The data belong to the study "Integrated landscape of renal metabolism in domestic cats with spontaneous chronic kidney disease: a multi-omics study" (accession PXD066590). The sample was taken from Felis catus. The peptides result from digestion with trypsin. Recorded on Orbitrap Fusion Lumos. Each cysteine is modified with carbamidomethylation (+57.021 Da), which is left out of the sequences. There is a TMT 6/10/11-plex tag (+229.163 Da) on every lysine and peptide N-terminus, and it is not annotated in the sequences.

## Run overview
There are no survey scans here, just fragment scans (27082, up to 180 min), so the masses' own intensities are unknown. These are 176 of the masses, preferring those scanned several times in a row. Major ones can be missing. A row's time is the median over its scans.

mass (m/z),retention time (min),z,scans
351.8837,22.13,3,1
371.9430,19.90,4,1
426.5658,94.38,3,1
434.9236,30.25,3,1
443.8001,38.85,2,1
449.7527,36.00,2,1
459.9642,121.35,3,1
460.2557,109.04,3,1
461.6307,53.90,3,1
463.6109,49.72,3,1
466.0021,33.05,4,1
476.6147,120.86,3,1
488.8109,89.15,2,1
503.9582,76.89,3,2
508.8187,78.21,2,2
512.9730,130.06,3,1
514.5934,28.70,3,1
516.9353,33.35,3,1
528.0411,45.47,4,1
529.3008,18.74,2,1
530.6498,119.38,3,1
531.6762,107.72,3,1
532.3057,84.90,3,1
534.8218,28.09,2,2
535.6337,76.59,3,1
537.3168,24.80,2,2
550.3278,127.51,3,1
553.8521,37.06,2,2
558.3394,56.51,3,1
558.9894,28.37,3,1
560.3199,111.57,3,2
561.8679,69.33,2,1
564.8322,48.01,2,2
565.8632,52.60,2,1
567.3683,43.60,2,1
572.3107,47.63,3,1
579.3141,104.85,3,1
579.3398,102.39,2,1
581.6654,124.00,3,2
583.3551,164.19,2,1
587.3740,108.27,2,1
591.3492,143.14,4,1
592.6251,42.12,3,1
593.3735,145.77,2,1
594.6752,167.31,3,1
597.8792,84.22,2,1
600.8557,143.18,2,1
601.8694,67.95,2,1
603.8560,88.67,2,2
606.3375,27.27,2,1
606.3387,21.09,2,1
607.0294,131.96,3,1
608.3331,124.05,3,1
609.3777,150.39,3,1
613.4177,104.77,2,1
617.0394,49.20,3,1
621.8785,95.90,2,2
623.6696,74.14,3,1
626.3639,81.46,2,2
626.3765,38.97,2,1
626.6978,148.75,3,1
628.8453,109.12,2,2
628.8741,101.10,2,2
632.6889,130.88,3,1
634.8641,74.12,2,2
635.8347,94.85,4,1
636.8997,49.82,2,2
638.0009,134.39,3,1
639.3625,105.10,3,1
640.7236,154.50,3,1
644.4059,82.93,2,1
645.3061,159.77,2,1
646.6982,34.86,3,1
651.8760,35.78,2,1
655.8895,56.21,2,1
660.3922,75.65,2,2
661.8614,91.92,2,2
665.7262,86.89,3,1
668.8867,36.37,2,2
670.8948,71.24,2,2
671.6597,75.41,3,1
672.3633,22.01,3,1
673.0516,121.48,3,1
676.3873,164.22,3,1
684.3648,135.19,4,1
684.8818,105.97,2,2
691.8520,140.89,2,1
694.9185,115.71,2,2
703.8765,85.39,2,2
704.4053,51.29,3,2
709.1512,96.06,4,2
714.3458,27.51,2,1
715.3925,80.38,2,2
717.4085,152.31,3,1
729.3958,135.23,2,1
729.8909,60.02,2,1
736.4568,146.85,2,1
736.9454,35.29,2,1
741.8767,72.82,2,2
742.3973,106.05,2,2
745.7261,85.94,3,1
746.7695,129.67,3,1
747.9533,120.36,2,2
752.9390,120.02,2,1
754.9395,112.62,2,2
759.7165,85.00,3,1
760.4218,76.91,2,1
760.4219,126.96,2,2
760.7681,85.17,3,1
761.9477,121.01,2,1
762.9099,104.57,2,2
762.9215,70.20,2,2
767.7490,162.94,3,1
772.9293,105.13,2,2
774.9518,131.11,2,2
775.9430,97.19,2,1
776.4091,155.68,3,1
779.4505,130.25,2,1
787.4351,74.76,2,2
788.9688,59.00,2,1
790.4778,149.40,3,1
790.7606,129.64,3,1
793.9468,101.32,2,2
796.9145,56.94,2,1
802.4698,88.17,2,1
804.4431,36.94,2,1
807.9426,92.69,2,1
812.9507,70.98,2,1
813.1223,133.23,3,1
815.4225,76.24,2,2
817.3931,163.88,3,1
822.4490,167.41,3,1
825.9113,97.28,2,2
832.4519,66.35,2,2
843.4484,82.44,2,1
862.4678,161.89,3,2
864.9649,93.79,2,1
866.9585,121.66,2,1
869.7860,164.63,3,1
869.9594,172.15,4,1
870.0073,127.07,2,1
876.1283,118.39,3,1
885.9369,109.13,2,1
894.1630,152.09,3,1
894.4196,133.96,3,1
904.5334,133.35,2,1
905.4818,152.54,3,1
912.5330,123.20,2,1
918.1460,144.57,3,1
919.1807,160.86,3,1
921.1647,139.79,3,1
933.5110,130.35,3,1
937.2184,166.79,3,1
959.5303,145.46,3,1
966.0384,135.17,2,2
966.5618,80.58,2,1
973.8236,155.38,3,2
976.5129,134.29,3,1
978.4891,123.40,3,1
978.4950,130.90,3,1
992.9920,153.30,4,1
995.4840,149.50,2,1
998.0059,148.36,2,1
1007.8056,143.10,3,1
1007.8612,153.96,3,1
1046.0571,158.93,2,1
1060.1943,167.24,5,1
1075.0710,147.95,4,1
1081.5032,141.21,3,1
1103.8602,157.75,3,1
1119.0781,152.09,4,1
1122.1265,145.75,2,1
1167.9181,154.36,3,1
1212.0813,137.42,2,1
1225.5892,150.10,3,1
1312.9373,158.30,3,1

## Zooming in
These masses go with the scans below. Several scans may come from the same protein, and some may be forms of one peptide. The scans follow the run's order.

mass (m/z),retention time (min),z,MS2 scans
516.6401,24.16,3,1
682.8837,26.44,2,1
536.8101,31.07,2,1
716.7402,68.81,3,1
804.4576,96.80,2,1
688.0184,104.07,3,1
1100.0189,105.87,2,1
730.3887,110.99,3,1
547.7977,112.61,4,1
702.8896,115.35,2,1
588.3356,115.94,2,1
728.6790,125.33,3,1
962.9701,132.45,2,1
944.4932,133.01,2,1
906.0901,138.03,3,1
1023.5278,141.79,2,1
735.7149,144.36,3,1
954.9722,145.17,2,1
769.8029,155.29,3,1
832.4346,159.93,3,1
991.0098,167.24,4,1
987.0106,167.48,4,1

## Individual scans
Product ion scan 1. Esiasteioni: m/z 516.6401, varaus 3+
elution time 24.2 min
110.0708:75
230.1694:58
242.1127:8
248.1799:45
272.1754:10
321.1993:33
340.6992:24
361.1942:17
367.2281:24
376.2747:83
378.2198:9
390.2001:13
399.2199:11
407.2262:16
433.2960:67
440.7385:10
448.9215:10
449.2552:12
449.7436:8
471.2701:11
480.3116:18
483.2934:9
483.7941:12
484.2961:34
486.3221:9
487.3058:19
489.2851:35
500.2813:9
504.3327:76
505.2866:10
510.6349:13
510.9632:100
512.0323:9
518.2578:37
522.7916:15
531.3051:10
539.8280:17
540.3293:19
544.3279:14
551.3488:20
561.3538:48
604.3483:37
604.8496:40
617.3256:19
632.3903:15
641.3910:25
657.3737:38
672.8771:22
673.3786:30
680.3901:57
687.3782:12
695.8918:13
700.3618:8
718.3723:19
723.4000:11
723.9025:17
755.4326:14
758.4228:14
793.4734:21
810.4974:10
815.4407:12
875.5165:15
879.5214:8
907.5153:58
Proposed peptides:
1. HLAELNHQK 99%
From: Prosaposin (PSAP, A0ABI7YHN0)
Assignments:
110.0708: Imm-H
230.1694: whole tag
321.1993: y3(2+)
340.6992: b4(2+)
367.2281: b1
376.2747: y1
378.2198: y4(2+)
480.3116: b2
486.3221: y2-18
487.3058: y2-17
504.3327: y2
510.6349: p-18(3+)
510.9632: p-17(3+)
522.7916: b7(2+)
551.3488: b3
641.3910: y3
680.3901: b4
755.4326: y4
793.4734: b5
879.5214: a6
907.5153: b6

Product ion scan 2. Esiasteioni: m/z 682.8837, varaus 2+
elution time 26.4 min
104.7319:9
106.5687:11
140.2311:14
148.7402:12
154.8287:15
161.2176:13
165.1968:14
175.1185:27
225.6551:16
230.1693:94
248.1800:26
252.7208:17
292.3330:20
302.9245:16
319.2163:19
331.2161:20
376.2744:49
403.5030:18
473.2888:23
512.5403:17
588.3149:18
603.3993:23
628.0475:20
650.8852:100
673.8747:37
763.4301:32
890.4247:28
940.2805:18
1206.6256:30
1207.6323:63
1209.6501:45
Proposed peptides:
1. TAAECGAVK 99%
From: Prosaposin (PSAP, A0ABI7YHN0)
Assignments:
230.1693: whole tag
331.2161: b1
376.2744: y1
473.2888: b3
603.3993: y4
673.8747: p-18(2+)
763.4301: y5
890.4247: b7

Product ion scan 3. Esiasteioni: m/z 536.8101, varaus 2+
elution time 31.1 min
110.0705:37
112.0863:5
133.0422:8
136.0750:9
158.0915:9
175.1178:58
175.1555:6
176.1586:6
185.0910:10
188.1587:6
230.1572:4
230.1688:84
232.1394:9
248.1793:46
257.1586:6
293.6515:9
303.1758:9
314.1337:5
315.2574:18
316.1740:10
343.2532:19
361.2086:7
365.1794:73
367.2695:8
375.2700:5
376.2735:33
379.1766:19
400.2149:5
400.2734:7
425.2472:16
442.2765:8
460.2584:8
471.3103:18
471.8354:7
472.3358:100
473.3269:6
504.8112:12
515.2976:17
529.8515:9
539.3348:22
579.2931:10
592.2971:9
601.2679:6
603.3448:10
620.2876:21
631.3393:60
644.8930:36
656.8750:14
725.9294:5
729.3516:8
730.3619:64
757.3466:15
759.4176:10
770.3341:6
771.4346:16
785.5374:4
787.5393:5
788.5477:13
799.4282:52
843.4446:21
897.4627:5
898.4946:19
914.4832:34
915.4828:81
Proposed peptides:
1. IGACPAVR 98%
From: Prosaposin (PSAP, A0ABI7YHN0)
Assignments:
112.0863: Imm-R-17
133.0422: Imm-C(cam)
158.0915: y1-17
175.1178: y1
230.1688: whole tag
257.1586: y2-17
315.2574: a1
343.2532: b1
400.2734: b2
425.2472: y4-17
442.2765: y4
471.3103: b3
603.3448: a4
631.3393: b4
730.3619: y7
771.4346: a6
799.4282: b6
898.4946: b7

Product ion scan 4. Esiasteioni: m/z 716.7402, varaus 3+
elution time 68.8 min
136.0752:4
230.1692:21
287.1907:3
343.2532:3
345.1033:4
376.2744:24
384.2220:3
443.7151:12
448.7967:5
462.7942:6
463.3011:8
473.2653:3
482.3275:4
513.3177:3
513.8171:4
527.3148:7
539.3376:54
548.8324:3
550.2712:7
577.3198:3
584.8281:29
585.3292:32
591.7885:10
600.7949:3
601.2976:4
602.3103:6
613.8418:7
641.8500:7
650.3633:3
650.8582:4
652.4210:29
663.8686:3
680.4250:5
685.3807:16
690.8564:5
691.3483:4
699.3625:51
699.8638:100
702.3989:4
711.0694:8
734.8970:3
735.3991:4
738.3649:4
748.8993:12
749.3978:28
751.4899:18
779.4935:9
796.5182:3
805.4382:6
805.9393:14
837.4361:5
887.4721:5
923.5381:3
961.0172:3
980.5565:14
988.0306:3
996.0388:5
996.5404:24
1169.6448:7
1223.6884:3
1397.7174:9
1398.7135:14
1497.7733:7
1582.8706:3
Proposed peptides: none found

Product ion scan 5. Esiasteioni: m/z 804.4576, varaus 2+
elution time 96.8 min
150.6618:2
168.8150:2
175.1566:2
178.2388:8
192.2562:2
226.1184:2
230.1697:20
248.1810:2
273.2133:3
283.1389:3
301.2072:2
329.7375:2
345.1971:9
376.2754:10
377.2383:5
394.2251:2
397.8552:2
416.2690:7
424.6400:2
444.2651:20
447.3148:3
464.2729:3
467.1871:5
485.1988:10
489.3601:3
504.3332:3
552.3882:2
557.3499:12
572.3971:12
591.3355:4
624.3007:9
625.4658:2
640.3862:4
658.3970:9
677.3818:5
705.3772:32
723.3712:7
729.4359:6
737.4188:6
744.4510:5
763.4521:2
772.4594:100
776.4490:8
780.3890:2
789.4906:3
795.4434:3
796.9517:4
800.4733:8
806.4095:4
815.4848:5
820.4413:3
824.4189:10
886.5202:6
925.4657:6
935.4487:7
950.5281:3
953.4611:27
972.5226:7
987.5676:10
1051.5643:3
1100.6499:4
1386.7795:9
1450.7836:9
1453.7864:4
Proposed peptides:
1. DVITAAGDM(ox)LK 99%
From: Prosaposin (PSAP, A0ABI7YHN0)
Assignments:
230.1697: whole tag
345.1971: b1
376.2754: y1
416.2690: a2
444.2651: b2
489.3601: y2
557.3499: b3
572.3971: y3-64
640.3862: b4-18
658.3970: b4
729.4359: b5
744.4510: y5-64
772.4594: p-64(2+)
800.4733: b6
815.4848: y6-64
886.5202: y7-64
950.5281: y7
972.5226: b8
987.5676: y8-64
1051.5643: y8
1100.6499: y9-64

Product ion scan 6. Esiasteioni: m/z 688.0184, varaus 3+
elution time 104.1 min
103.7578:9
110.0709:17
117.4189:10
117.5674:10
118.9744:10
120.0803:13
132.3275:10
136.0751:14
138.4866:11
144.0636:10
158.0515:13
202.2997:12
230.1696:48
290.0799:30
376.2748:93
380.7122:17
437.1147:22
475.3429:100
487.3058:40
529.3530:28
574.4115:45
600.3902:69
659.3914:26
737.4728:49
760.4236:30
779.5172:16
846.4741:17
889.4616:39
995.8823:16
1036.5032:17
Proposed peptides:
1. ASVLCEM(ox)CEYVVK 99%
From: Prosaposin (PSAP, A0ABI7YHN0)
Assignments:
136.0751: Imm-Y
230.1696: whole tag
290.0799: internal CE
376.2748: y1
437.1147: internal CEM(ox)
475.3429: y2
487.3058: b3
574.4115: y3
600.3902: b4
737.4728: y4
760.4236: b5
889.4616: b6
1036.5032: b7

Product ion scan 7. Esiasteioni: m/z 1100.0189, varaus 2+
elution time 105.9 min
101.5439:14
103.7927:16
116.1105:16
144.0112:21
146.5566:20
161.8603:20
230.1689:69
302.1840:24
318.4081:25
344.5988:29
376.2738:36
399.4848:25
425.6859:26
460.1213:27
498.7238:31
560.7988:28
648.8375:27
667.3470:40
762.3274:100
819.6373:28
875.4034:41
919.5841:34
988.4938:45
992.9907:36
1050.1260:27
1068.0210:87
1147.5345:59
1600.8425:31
Proposed peptides:
1. EQCDLLGPGM(ox)ADMCK 90%
From: Prosaposin (PSAP, A0ABI7YHN0)
Assignments:
230.1689: whole tag
376.2738: y1
667.3470: y3
762.3274: b4
875.4034: b5
988.4938: b6
1068.0210: p-64(2+)
1147.5345: y9-64

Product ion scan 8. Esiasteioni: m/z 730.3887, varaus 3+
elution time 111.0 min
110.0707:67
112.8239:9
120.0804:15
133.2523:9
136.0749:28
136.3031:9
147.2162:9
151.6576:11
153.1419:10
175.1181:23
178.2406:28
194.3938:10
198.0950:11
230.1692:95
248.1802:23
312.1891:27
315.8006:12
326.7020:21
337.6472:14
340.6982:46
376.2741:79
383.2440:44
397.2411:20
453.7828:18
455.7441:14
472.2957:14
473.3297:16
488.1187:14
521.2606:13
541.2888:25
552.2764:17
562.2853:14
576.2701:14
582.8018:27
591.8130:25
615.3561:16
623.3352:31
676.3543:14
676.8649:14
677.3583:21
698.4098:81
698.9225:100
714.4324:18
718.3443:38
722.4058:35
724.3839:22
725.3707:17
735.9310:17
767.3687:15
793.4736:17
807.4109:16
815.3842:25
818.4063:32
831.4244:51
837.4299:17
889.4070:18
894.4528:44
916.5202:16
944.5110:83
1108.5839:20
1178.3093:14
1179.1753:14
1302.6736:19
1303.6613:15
Proposed peptides:
1. TEEEIIHTLGN(deam)VCSK 99%
From: Prosaposin (PSAP, A0ABI7YHN0)
Assignments:
110.0707: Imm-H
230.1692: whole tag
376.2741: y1
541.2888: b7(2+)
582.8018: b8-18(2+)
591.8130: b8(2+)
623.3352: y3
676.8649: b10(2+)
718.3443: b4
722.4058: y4
724.3839: p-18(3+)
725.3707: b11-18(2+)
831.4244: b5
837.4299: y5
894.4528: y6
916.5202: a6
944.5110: b6
1108.5839: y8

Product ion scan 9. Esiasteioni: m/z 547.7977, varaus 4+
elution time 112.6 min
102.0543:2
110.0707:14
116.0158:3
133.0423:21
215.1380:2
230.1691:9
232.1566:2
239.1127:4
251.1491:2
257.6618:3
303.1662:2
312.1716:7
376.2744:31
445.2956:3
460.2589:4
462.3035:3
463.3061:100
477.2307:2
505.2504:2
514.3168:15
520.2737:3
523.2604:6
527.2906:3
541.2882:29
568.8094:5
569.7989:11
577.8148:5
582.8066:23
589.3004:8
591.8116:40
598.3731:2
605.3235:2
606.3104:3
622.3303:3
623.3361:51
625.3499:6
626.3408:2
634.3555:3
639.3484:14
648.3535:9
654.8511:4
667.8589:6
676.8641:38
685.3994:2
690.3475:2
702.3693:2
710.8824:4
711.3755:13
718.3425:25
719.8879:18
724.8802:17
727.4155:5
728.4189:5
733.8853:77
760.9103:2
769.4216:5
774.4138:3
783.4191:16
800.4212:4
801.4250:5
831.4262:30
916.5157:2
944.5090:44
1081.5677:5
Relative to scan 8, this peptide measures about 0.98 Da lighter. Recurring here: scan 8's b4, b5, b6, b7(2+), b8(2+), b10(2+), y1 and y3.
Proposed peptides:
1. TEEEIIHTLGNVCSK 99%
From: Prosaposin (PSAP, A0ABI7YHN0)
Assignments:
102.0543: Imm-E
110.0707: Imm-H
133.0423: Imm-C(cam)
215.1380: internal TL
230.1691: whole tag
232.1566: y2(2+)
239.1127: internal HT
251.1491: internal IH
303.1662: y3-18(2+)
312.1716: y3(2+)
376.2744: y1
445.2956: y2-18
460.2589: b2
463.3061: y2
541.2882: b7(2+)
582.8066: b8-18(2+)
589.3004: b3
591.8116: b8(2+)
605.3235: y3-18
606.3104: y3-17
623.3361: y3
639.3484: b9-18(2+)
648.3535: b9(2+)
667.8589: b10-18(2+)
676.8641: b10(2+)
690.3475: a4
718.3425: b4
724.8802: b11-18(2+)
733.8853: b11(2+)
774.4138: b12-18(2+)
783.4191: b12(2+)
831.4262: b5
916.5157: a6
944.5090: b6
1081.5677: b7

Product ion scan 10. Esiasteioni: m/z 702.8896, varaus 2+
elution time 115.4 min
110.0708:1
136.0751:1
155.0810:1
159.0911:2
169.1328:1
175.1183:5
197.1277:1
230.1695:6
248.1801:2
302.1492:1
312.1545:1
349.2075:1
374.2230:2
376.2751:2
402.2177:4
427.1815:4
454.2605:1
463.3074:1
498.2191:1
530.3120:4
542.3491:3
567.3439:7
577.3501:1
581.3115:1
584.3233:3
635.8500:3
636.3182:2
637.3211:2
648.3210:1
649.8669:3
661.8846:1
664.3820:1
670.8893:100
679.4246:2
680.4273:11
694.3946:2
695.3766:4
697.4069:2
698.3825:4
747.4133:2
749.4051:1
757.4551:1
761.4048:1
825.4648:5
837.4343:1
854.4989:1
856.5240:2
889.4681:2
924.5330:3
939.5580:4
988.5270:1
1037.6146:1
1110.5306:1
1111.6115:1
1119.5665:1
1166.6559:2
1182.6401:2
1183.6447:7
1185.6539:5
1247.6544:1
Proposed peptides:
1. GDM(ox)VLQVLER 90%
From: 3-hydroxyanthranilate 3,4-dioxygenase (HAAO, A0ABI7XLV2)
Assignments:
175.1183: y1
230.1695: whole tag
374.2230: a2
402.2177: b2
584.3233: b4-64
648.3210: b4
670.8893: p-64(2+)
697.4069: b5-64
757.4551: y6
761.4048: b5
825.4648: b6-64
856.5240: y7
889.4681: b6
924.5330: b7-64
939.5580: y8-64
988.5270: b7
1037.6146: b8-64
1166.6559: b9-64

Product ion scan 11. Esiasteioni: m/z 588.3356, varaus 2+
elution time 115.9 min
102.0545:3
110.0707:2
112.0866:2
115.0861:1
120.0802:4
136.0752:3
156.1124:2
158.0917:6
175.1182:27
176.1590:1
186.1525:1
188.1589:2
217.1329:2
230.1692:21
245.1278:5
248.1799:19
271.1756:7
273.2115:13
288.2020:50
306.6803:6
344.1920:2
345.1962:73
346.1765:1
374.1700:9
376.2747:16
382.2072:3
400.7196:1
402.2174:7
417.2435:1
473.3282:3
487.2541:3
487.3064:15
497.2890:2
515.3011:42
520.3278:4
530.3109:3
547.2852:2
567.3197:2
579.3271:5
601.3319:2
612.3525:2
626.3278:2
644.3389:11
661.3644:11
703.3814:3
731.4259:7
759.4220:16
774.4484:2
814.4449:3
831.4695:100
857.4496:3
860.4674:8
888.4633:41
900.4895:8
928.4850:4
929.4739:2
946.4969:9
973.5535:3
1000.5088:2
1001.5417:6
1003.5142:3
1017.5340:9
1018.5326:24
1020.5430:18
Proposed peptides: no confident match

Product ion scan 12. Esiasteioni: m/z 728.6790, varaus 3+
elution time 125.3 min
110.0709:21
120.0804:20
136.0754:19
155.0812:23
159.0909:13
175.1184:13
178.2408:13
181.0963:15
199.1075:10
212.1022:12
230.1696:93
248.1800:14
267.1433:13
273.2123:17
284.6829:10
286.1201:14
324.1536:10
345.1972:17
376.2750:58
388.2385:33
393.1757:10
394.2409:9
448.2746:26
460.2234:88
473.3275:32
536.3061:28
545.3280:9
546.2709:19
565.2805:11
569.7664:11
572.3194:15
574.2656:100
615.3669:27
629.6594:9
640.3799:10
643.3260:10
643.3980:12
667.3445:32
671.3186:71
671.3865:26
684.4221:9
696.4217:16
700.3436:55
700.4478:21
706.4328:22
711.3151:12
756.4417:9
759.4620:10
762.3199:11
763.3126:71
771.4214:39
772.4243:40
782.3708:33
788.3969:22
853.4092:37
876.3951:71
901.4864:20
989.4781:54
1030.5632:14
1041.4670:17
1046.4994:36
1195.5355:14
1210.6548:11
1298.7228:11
Proposed peptides:
1. EQ(deam)CDLLGPGMADMCK 90%
From: Prosaposin (PSAP, A0ABI7YHN0)
Assignments:
212.1022: internal GPG
230.1696: whole tag
286.1201: internal PGM
376.2750: y1
536.3061: y2
569.7664: y8(2+)
667.3445: y3
763.3126: b4
782.3708: y4
853.4092: y5
876.3951: b5
989.4781: b6
1041.4670: y7
1046.4994: b7
1195.5355: y9

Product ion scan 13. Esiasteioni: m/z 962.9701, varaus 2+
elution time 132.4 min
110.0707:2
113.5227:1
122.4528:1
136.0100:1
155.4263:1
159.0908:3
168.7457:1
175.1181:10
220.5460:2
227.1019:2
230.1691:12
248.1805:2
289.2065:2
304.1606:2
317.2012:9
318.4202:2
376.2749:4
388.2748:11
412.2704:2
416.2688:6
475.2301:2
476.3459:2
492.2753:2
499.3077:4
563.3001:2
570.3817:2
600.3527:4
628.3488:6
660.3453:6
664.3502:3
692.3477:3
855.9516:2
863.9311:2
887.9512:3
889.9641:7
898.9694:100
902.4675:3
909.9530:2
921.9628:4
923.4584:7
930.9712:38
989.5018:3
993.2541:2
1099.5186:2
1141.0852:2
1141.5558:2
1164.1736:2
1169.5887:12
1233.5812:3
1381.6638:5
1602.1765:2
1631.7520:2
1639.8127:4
Proposed peptides:
1. SVM(ox)EPM(ox)SLEAWLDR 99%
From: 3-hydroxyanthranilate 3,4-dioxygenase (HAAO, A0ABI7XLV2)
Assignments:
159.0908: Imm-W
175.1181: y1
230.1691: whole tag
289.2065: a1
317.2012: b1
388.2748: a2
416.2688: b2
499.3077: b3-64
563.3001: b3
628.3488: b4-64
660.3453: y5
664.3502: a4
692.3477: b4
902.4675: y7
930.9712: p-64(2+)
989.5018: y8
1169.5887: y10-64
1233.5812: y10

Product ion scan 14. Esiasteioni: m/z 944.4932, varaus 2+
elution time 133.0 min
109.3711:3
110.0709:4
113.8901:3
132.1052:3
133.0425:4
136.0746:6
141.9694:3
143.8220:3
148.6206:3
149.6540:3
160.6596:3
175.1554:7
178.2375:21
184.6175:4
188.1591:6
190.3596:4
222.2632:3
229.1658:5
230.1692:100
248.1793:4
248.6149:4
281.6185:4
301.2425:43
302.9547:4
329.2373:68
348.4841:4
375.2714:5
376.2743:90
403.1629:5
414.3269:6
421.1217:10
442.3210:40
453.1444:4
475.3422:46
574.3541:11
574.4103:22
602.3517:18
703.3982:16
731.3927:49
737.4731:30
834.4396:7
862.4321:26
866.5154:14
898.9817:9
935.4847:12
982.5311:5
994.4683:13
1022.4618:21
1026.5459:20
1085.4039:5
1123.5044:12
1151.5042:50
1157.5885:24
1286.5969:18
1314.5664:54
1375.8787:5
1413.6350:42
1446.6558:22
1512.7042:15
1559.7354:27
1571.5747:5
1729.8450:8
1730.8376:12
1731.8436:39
Relative to scan 6, this peptide measures about 174.06 Da lighter. Recurring here: scan 6's y1, y2, y3 and y4. Moved by the same mass: that scan's b7 to 862.4321 (b5 here).
Proposed peptides:
1. VLCEMCEYVVK 99%
From: Prosaposin (PSAP, A0ABI7YHN0)
Assignments:
133.0425: Imm-C(cam)
136.0746: Imm-Y
230.1692: whole tag
301.2425: a1
329.2373: b1
376.2743: y1
403.1629: internal LCE
414.3269: a2
421.1217: internal CEM
442.3210: b2
453.1444: internal CEY
475.3422: y2
574.3541: a3
574.4103: y3
602.3517: b3
703.3982: a4
731.3927: b4
737.4731: y4
834.4396: a5
862.4321: b5
866.5154: y5
935.4847: p-18(2+)
994.4683: a6
1022.4618: b6
1026.5459: y6
1123.5044: a7
1151.5042: b7
1157.5885: y7
1314.5664: b8
1413.6350: b9
1446.6558: y9
1512.7042: b10
1559.7354: y10

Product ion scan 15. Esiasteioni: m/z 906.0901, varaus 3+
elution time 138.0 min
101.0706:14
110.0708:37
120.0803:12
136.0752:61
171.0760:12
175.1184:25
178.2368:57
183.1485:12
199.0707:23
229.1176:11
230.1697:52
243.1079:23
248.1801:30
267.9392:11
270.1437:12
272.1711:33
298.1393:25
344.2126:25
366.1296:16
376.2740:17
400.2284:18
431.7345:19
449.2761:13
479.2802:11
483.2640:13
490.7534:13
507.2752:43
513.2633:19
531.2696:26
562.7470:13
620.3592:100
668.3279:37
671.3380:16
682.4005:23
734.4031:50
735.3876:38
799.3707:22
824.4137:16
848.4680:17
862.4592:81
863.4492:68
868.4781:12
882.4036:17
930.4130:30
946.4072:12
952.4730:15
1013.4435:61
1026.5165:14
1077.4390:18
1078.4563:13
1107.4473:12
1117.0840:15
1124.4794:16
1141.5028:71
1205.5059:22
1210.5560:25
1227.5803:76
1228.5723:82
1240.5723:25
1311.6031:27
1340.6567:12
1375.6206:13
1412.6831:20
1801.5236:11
Proposed peptides:
1. NYIN(deam)QYSDIAVQM(ox)MMHMQPR 65%
2. NYINQ(deam)YSDIAVQMM(ox)MHMQPR 10%
3. NYINQ(deam)YSDIAVQM(ox)MMHMQPR 10%
Positional isomers that this scan does not fully resolve.
From: Prosaposin (PSAP, A0ABI7YHN0)
Assignments (top candidate):
101.0706: Imm-Q
110.0708: Imm-H
136.0752: Imm-Y
175.1184: y1
229.1176: internal IN(deam)
230.1697: whole tag
272.1711: y2
344.2126: b1
366.1296: internal YSD
400.2284: y3
479.2802: a2
507.2752: b2
513.2633: y4-18
531.2696: y4
620.3592: b3
668.3279: y5
735.3876: b4
799.3707: y6
863.4492: b5
930.4130: y7
1013.4435: y8-64
1026.5165: b6
1077.4390: y8
1141.5028: y9-64
1205.5059: y9
1210.5560: b8-18
1228.5723: b8
1240.5723: y10-64
1311.6031: y11-64
1375.6206: y11
1412.6831: b10

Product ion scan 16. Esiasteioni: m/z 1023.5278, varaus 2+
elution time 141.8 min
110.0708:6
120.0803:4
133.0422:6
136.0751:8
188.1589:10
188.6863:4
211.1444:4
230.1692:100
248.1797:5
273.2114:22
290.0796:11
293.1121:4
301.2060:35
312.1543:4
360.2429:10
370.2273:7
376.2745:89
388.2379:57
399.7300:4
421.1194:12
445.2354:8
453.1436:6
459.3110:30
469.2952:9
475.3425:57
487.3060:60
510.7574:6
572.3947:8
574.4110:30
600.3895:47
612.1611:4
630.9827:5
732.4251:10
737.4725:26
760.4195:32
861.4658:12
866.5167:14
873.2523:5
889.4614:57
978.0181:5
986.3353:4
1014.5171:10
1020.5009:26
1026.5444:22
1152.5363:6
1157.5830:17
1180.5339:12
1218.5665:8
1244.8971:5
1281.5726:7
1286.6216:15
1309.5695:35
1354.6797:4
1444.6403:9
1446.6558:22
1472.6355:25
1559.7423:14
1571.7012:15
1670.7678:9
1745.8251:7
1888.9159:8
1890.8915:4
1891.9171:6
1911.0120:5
Compared with scan 6, this peptide measures about 15.99 Da lighter. Recurring here: scan 6's b3, b4, b5, b6, y1, y2, y3 and y4. Moved by the same mass: scan 6's b7 to 1020.5009.
Proposed peptides:
1. ASVLCEMCEYVVK 99%
From: Prosaposin (PSAP, A0ABI7YHN0)
Assignments:
133.0422: Imm-C(cam)
136.0751: Imm-Y
230.1692: whole tag
273.2114: a1
290.0796: internal CE
293.1121: internal EY
301.2060: b1
360.2429: a2
370.2273: b2-18
376.2745: y1
388.2379: b2
421.1194: internal CEM
453.1436: internal CEY
459.3110: a3
469.2952: b3-18
475.3425: y2
487.3060: b3
572.3947: a4
574.4110: y3
600.3895: b4
732.4251: a5
737.4725: y4
760.4195: b5
861.4658: a6
866.5167: y5
889.4614: b6
1014.5171: p-18(2+)
1020.5009: b7
1026.5444: y6
1152.5363: a8
1157.5830: y7
1180.5339: b8
1281.5726: a9
1286.6216: y8
1309.5695: b9
1444.6403: a10
1446.6558: y9
1472.6355: b10
1559.7423: y10
1571.7012: b11
1670.7678: b12
1745.8251: y12

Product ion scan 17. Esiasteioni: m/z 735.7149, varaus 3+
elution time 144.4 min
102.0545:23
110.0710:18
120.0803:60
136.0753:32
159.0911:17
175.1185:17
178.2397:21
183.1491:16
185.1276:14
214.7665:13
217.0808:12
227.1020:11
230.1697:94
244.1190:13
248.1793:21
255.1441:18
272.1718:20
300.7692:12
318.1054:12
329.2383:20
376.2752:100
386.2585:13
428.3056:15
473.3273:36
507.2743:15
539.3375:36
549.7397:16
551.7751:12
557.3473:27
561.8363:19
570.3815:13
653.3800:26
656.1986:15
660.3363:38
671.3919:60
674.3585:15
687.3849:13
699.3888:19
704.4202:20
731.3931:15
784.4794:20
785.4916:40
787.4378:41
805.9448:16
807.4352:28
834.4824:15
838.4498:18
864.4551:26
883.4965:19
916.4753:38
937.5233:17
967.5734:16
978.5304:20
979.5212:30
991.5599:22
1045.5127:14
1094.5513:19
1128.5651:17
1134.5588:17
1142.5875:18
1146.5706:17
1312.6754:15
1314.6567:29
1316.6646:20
Proposed peptides: unknown
Several fragments fit a peptide of similar m/z: VVENLQDDFDFNYK (3+, m/z 735.38): y1 376.2752, b2 428.3056, y2 539.3375, b3 557.3473, y3 653.3800, b4 671.3919, b5 784.4794, b8 1142.5875

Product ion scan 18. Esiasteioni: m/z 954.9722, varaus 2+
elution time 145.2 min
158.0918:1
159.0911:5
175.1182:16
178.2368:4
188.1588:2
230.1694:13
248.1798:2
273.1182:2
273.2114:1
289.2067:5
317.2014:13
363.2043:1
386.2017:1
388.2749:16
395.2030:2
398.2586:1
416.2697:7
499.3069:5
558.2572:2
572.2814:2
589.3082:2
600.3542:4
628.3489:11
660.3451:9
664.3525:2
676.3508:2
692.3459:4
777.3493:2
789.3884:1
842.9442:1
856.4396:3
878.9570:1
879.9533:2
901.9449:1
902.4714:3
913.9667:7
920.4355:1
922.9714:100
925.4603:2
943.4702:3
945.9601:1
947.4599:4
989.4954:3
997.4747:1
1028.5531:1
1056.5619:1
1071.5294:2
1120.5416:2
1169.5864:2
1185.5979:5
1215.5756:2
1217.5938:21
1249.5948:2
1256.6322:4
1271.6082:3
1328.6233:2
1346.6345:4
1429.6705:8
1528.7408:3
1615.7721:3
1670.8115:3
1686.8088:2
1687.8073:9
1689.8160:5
Against scan 13, the neutral mass is about 16.00 Da lighter. Recurring here: scan 13's b1, b2, b4, y1, y5, y7 and y8. Shifted by that mass: scan 13's y10 to 1217.5938.
Proposed peptides:
1. SVM(ox)EPMSLEAWLDR 99%
From: 3-hydroxyanthranilate 3,4-dioxygenase (HAAO, A0ABI7XLV2)
Assignments:
158.0918: y1-17
159.0911: Imm-W
175.1182: y1
230.1694: whole tag
273.1182: y2-17
289.2067: a1
317.2014: b1
386.2017: y3-17
388.2749: a2
398.2586: b2-18
416.2697: b2
499.3069: b3-64
558.2572: internal PMSLE
572.2814: y4-17
589.3082: y4
628.3489: b4-64
660.3451: y5
664.3525: a4
692.3459: b4
789.3884: b5
856.4396: b6-64
902.4714: y7
920.4355: b6
922.9714: p-64(2+)
943.4702: b7-64
945.9601: p-18(2+)
989.4954: y8
1056.5619: b8-64
1120.5416: b8
1185.5979: b9-64
1217.5938: y10
1249.5948: b9
1256.6322: b10-64
1328.6233: y11-18
1346.6345: y11
1429.6705: y12-64
1528.7408: y13-64

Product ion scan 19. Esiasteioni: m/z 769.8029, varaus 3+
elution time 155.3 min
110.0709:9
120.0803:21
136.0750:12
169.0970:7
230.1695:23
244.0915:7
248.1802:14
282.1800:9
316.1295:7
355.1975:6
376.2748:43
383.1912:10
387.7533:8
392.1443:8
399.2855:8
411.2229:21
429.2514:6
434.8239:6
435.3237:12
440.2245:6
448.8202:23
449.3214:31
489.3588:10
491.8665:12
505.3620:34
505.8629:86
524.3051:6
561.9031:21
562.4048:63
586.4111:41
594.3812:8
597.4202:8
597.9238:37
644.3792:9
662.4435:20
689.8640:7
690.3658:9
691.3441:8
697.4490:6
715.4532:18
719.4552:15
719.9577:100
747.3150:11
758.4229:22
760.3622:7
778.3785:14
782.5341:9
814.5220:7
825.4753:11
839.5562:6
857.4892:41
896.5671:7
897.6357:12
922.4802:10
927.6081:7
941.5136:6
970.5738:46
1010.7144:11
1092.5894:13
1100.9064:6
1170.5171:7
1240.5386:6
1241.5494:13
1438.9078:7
Proposed peptides:
1. VVSENVIPALELVEPIK 99%
From: Prosaposin (PSAP, A0ABI7YHN0)
Assignments:
230.1695: whole tag
282.1800: internal IPA
376.2748: y1
411.2229: internal PALE
489.3588: y2
524.3051: internal PALEL
586.4111: y3
644.3792: b4
697.4490: y4-18
715.4532: y4
758.4229: b5
814.5220: y5
857.4892: b6
927.6081: y6
970.5738: b7

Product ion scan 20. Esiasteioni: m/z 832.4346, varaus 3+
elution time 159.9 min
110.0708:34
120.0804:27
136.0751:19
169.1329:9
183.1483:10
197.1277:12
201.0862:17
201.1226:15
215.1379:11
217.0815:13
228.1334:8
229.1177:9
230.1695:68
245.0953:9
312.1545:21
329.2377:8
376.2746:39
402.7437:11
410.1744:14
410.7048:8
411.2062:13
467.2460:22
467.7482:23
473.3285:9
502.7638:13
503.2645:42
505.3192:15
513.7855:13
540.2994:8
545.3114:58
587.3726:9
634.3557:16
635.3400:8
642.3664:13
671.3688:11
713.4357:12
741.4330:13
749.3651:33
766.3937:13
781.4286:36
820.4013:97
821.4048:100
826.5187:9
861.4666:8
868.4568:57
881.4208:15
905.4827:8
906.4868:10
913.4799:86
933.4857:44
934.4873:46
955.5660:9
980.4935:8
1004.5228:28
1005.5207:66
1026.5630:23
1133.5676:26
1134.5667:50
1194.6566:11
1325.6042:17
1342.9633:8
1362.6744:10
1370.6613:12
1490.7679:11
Proposed peptides:
1. VTDPVGDIVSFMHSFEEK 99%
From: UBX domain-containing protein (FAF2, A0ABI7ZLQ4)
Assignments:
110.0708: Imm-H
120.0804: Imm-F
230.1695: whole tag
312.1545: internal DPV
329.2377: b1
376.2746: y1
503.2645: y6(2+)
505.3192: y2
545.3114: b3
634.3557: y3
642.3664: b4
713.4357: a5
741.4330: b5
781.4286: y4
868.4568: y5
913.4799: b7
1005.5207: y6
1026.5630: b8
1194.6566: b10-18
1370.6613: y9
1490.7679: b12

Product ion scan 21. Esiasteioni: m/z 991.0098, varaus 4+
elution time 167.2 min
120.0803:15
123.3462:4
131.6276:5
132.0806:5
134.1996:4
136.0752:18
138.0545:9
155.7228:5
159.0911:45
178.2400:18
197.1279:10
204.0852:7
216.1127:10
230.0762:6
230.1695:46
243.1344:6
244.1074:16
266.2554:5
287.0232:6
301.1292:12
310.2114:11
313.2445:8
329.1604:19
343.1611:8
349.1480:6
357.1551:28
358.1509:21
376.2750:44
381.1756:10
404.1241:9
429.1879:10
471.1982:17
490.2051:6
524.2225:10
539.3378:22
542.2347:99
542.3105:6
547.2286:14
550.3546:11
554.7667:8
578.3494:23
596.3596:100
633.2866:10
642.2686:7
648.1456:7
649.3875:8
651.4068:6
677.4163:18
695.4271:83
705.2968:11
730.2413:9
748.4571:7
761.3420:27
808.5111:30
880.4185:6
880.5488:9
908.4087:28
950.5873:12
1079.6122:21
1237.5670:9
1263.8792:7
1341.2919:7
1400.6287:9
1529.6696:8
Proposed peptides:
1. QCDQFVTEYEPVLIEVLVEVM(ox)DPSFVCLK 90%
From: Prosaposin (PSAP, A0ABI7YHN0)
Assignments:
120.0803: Imm-F
136.0752: Imm-Y
230.1695: whole tag
376.2750: y1
633.2866: b3
649.3875: y3
748.4571: y4
761.3420: b4
880.4185: a5
908.4087: b5
1079.6122: y7
1237.5670: b8
1400.6287: b9
1529.6696: b10

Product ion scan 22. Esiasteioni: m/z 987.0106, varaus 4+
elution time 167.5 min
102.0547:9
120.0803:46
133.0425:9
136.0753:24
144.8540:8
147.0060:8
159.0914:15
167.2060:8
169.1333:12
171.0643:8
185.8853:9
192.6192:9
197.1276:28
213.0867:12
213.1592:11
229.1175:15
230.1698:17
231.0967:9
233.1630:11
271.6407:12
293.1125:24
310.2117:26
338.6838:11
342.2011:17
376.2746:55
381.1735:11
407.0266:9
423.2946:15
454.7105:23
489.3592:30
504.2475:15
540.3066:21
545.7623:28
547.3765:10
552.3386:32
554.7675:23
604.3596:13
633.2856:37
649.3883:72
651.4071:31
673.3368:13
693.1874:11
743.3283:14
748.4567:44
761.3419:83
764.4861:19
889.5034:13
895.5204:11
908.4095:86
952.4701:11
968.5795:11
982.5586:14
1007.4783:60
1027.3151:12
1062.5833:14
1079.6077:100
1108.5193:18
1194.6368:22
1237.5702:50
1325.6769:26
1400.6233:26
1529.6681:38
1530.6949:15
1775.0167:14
Against scan 21, the neutral mass is about 16.00 Da lighter. Recurring here: scan 21's b5, b8, b9, b10, y1, y3, y4 and y7.
Proposed peptides:
1. QCDQFVTEYEPVLIEVLVEVMDPSFVCLK 99%
From: Prosaposin (PSAP, A0ABI7YHN0)
Assignments:
102.0547: Imm-E
120.0803: Imm-F
133.0425: Imm-C(cam)
136.0753: Imm-Y
169.1333: internal PV-28
197.1276: internal PV
213.0867: internal DP
213.1592: internal VL
229.1175: internal EV
230.1698: whole tag
231.0967: internal TE
293.1125: internal EY
310.2117: internal PVL
342.2011: internal IEV
376.2746: y1
423.2946: internal PVLI
489.3592: y2
540.3066: y7(2+)
552.3386: internal PVLIE
633.2856: b3
649.3883: y3
651.4071: internal PVLIEV
743.3283: b4-18
748.4567: y4
761.3419: b4
895.5204: y5
908.4095: b5
982.5586: y6
1007.4783: b6
1062.5833: y7-17
1079.6077: y7
1108.5193: b7
1194.6368: y8
1237.5702: b8
1325.6769: y9
1400.6233: b9
1529.6681: b10

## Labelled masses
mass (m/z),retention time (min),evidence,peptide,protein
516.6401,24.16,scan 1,HLAELNHQK,PSAP
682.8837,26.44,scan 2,TAAECGAVK,PSAP
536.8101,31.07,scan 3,IGACPAVR,PSAP
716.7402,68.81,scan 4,no label,-
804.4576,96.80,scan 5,DVITAAGDM(ox)LK,PSAP
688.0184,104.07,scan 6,ASVLCEM(ox)CEYVVK,PSAP
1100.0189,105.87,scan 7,EQCDLLGPGM(ox)ADMCK,PSAP
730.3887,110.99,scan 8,TEEEIIHTLGN(deam)VCSK,PSAP
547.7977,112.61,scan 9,TEEEIIHTLGNVCSK,PSAP
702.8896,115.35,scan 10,GDM(ox)VLQVLER,HAAO
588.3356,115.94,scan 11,no label,-
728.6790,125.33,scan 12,EQ(deam)CDLLGPGMADMCK,PSAP
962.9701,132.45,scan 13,SVM(ox)EPM(ox)SLEAWLDR,HAAO
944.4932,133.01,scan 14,VLCEMCEYVVK,PSAP
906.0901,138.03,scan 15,NYIN(deam)QYSDIAVQM(ox)MMHMQPR (site uncertain),PSAP
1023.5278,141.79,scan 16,ASVLCEMCEYVVK,PSAP
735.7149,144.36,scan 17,no label,-
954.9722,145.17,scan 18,SVM(ox)EPMSLEAWLDR,HAAO
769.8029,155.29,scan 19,VVSENVIPALELVEPIK,PSAP
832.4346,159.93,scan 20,VTDPVGDIVSFMHSFEEK,FAF2
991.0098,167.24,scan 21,QCDQFVTEYEPVLIEVLVEVM(ox)DPSFVCLK,PSAP
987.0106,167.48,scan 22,QCDQFVTEYEPVLIEVLVEVMDPSFVCLK,PSAP

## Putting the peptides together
- Scans 1, 2, 3, 5, 6, 7, 8, 9, 12, 14, 15, 16, 19, 21 and 22: 11 peptides of Prosaposin (PSAP, A0ABI7YHN0). These scans cover residues 85-93, 115-125, 191-199, 275-309, 334-350, 358-370, 381-395 and 497-533 of its 571 residues.
- Scans 10, 13 and 18: 2 peptides of 3-hydroxyanthranilate 3,4-dioxygenase (HAAO, A0ABI7XLV2). These scans cover residues 60-69 and 176-189 of its 261 residues.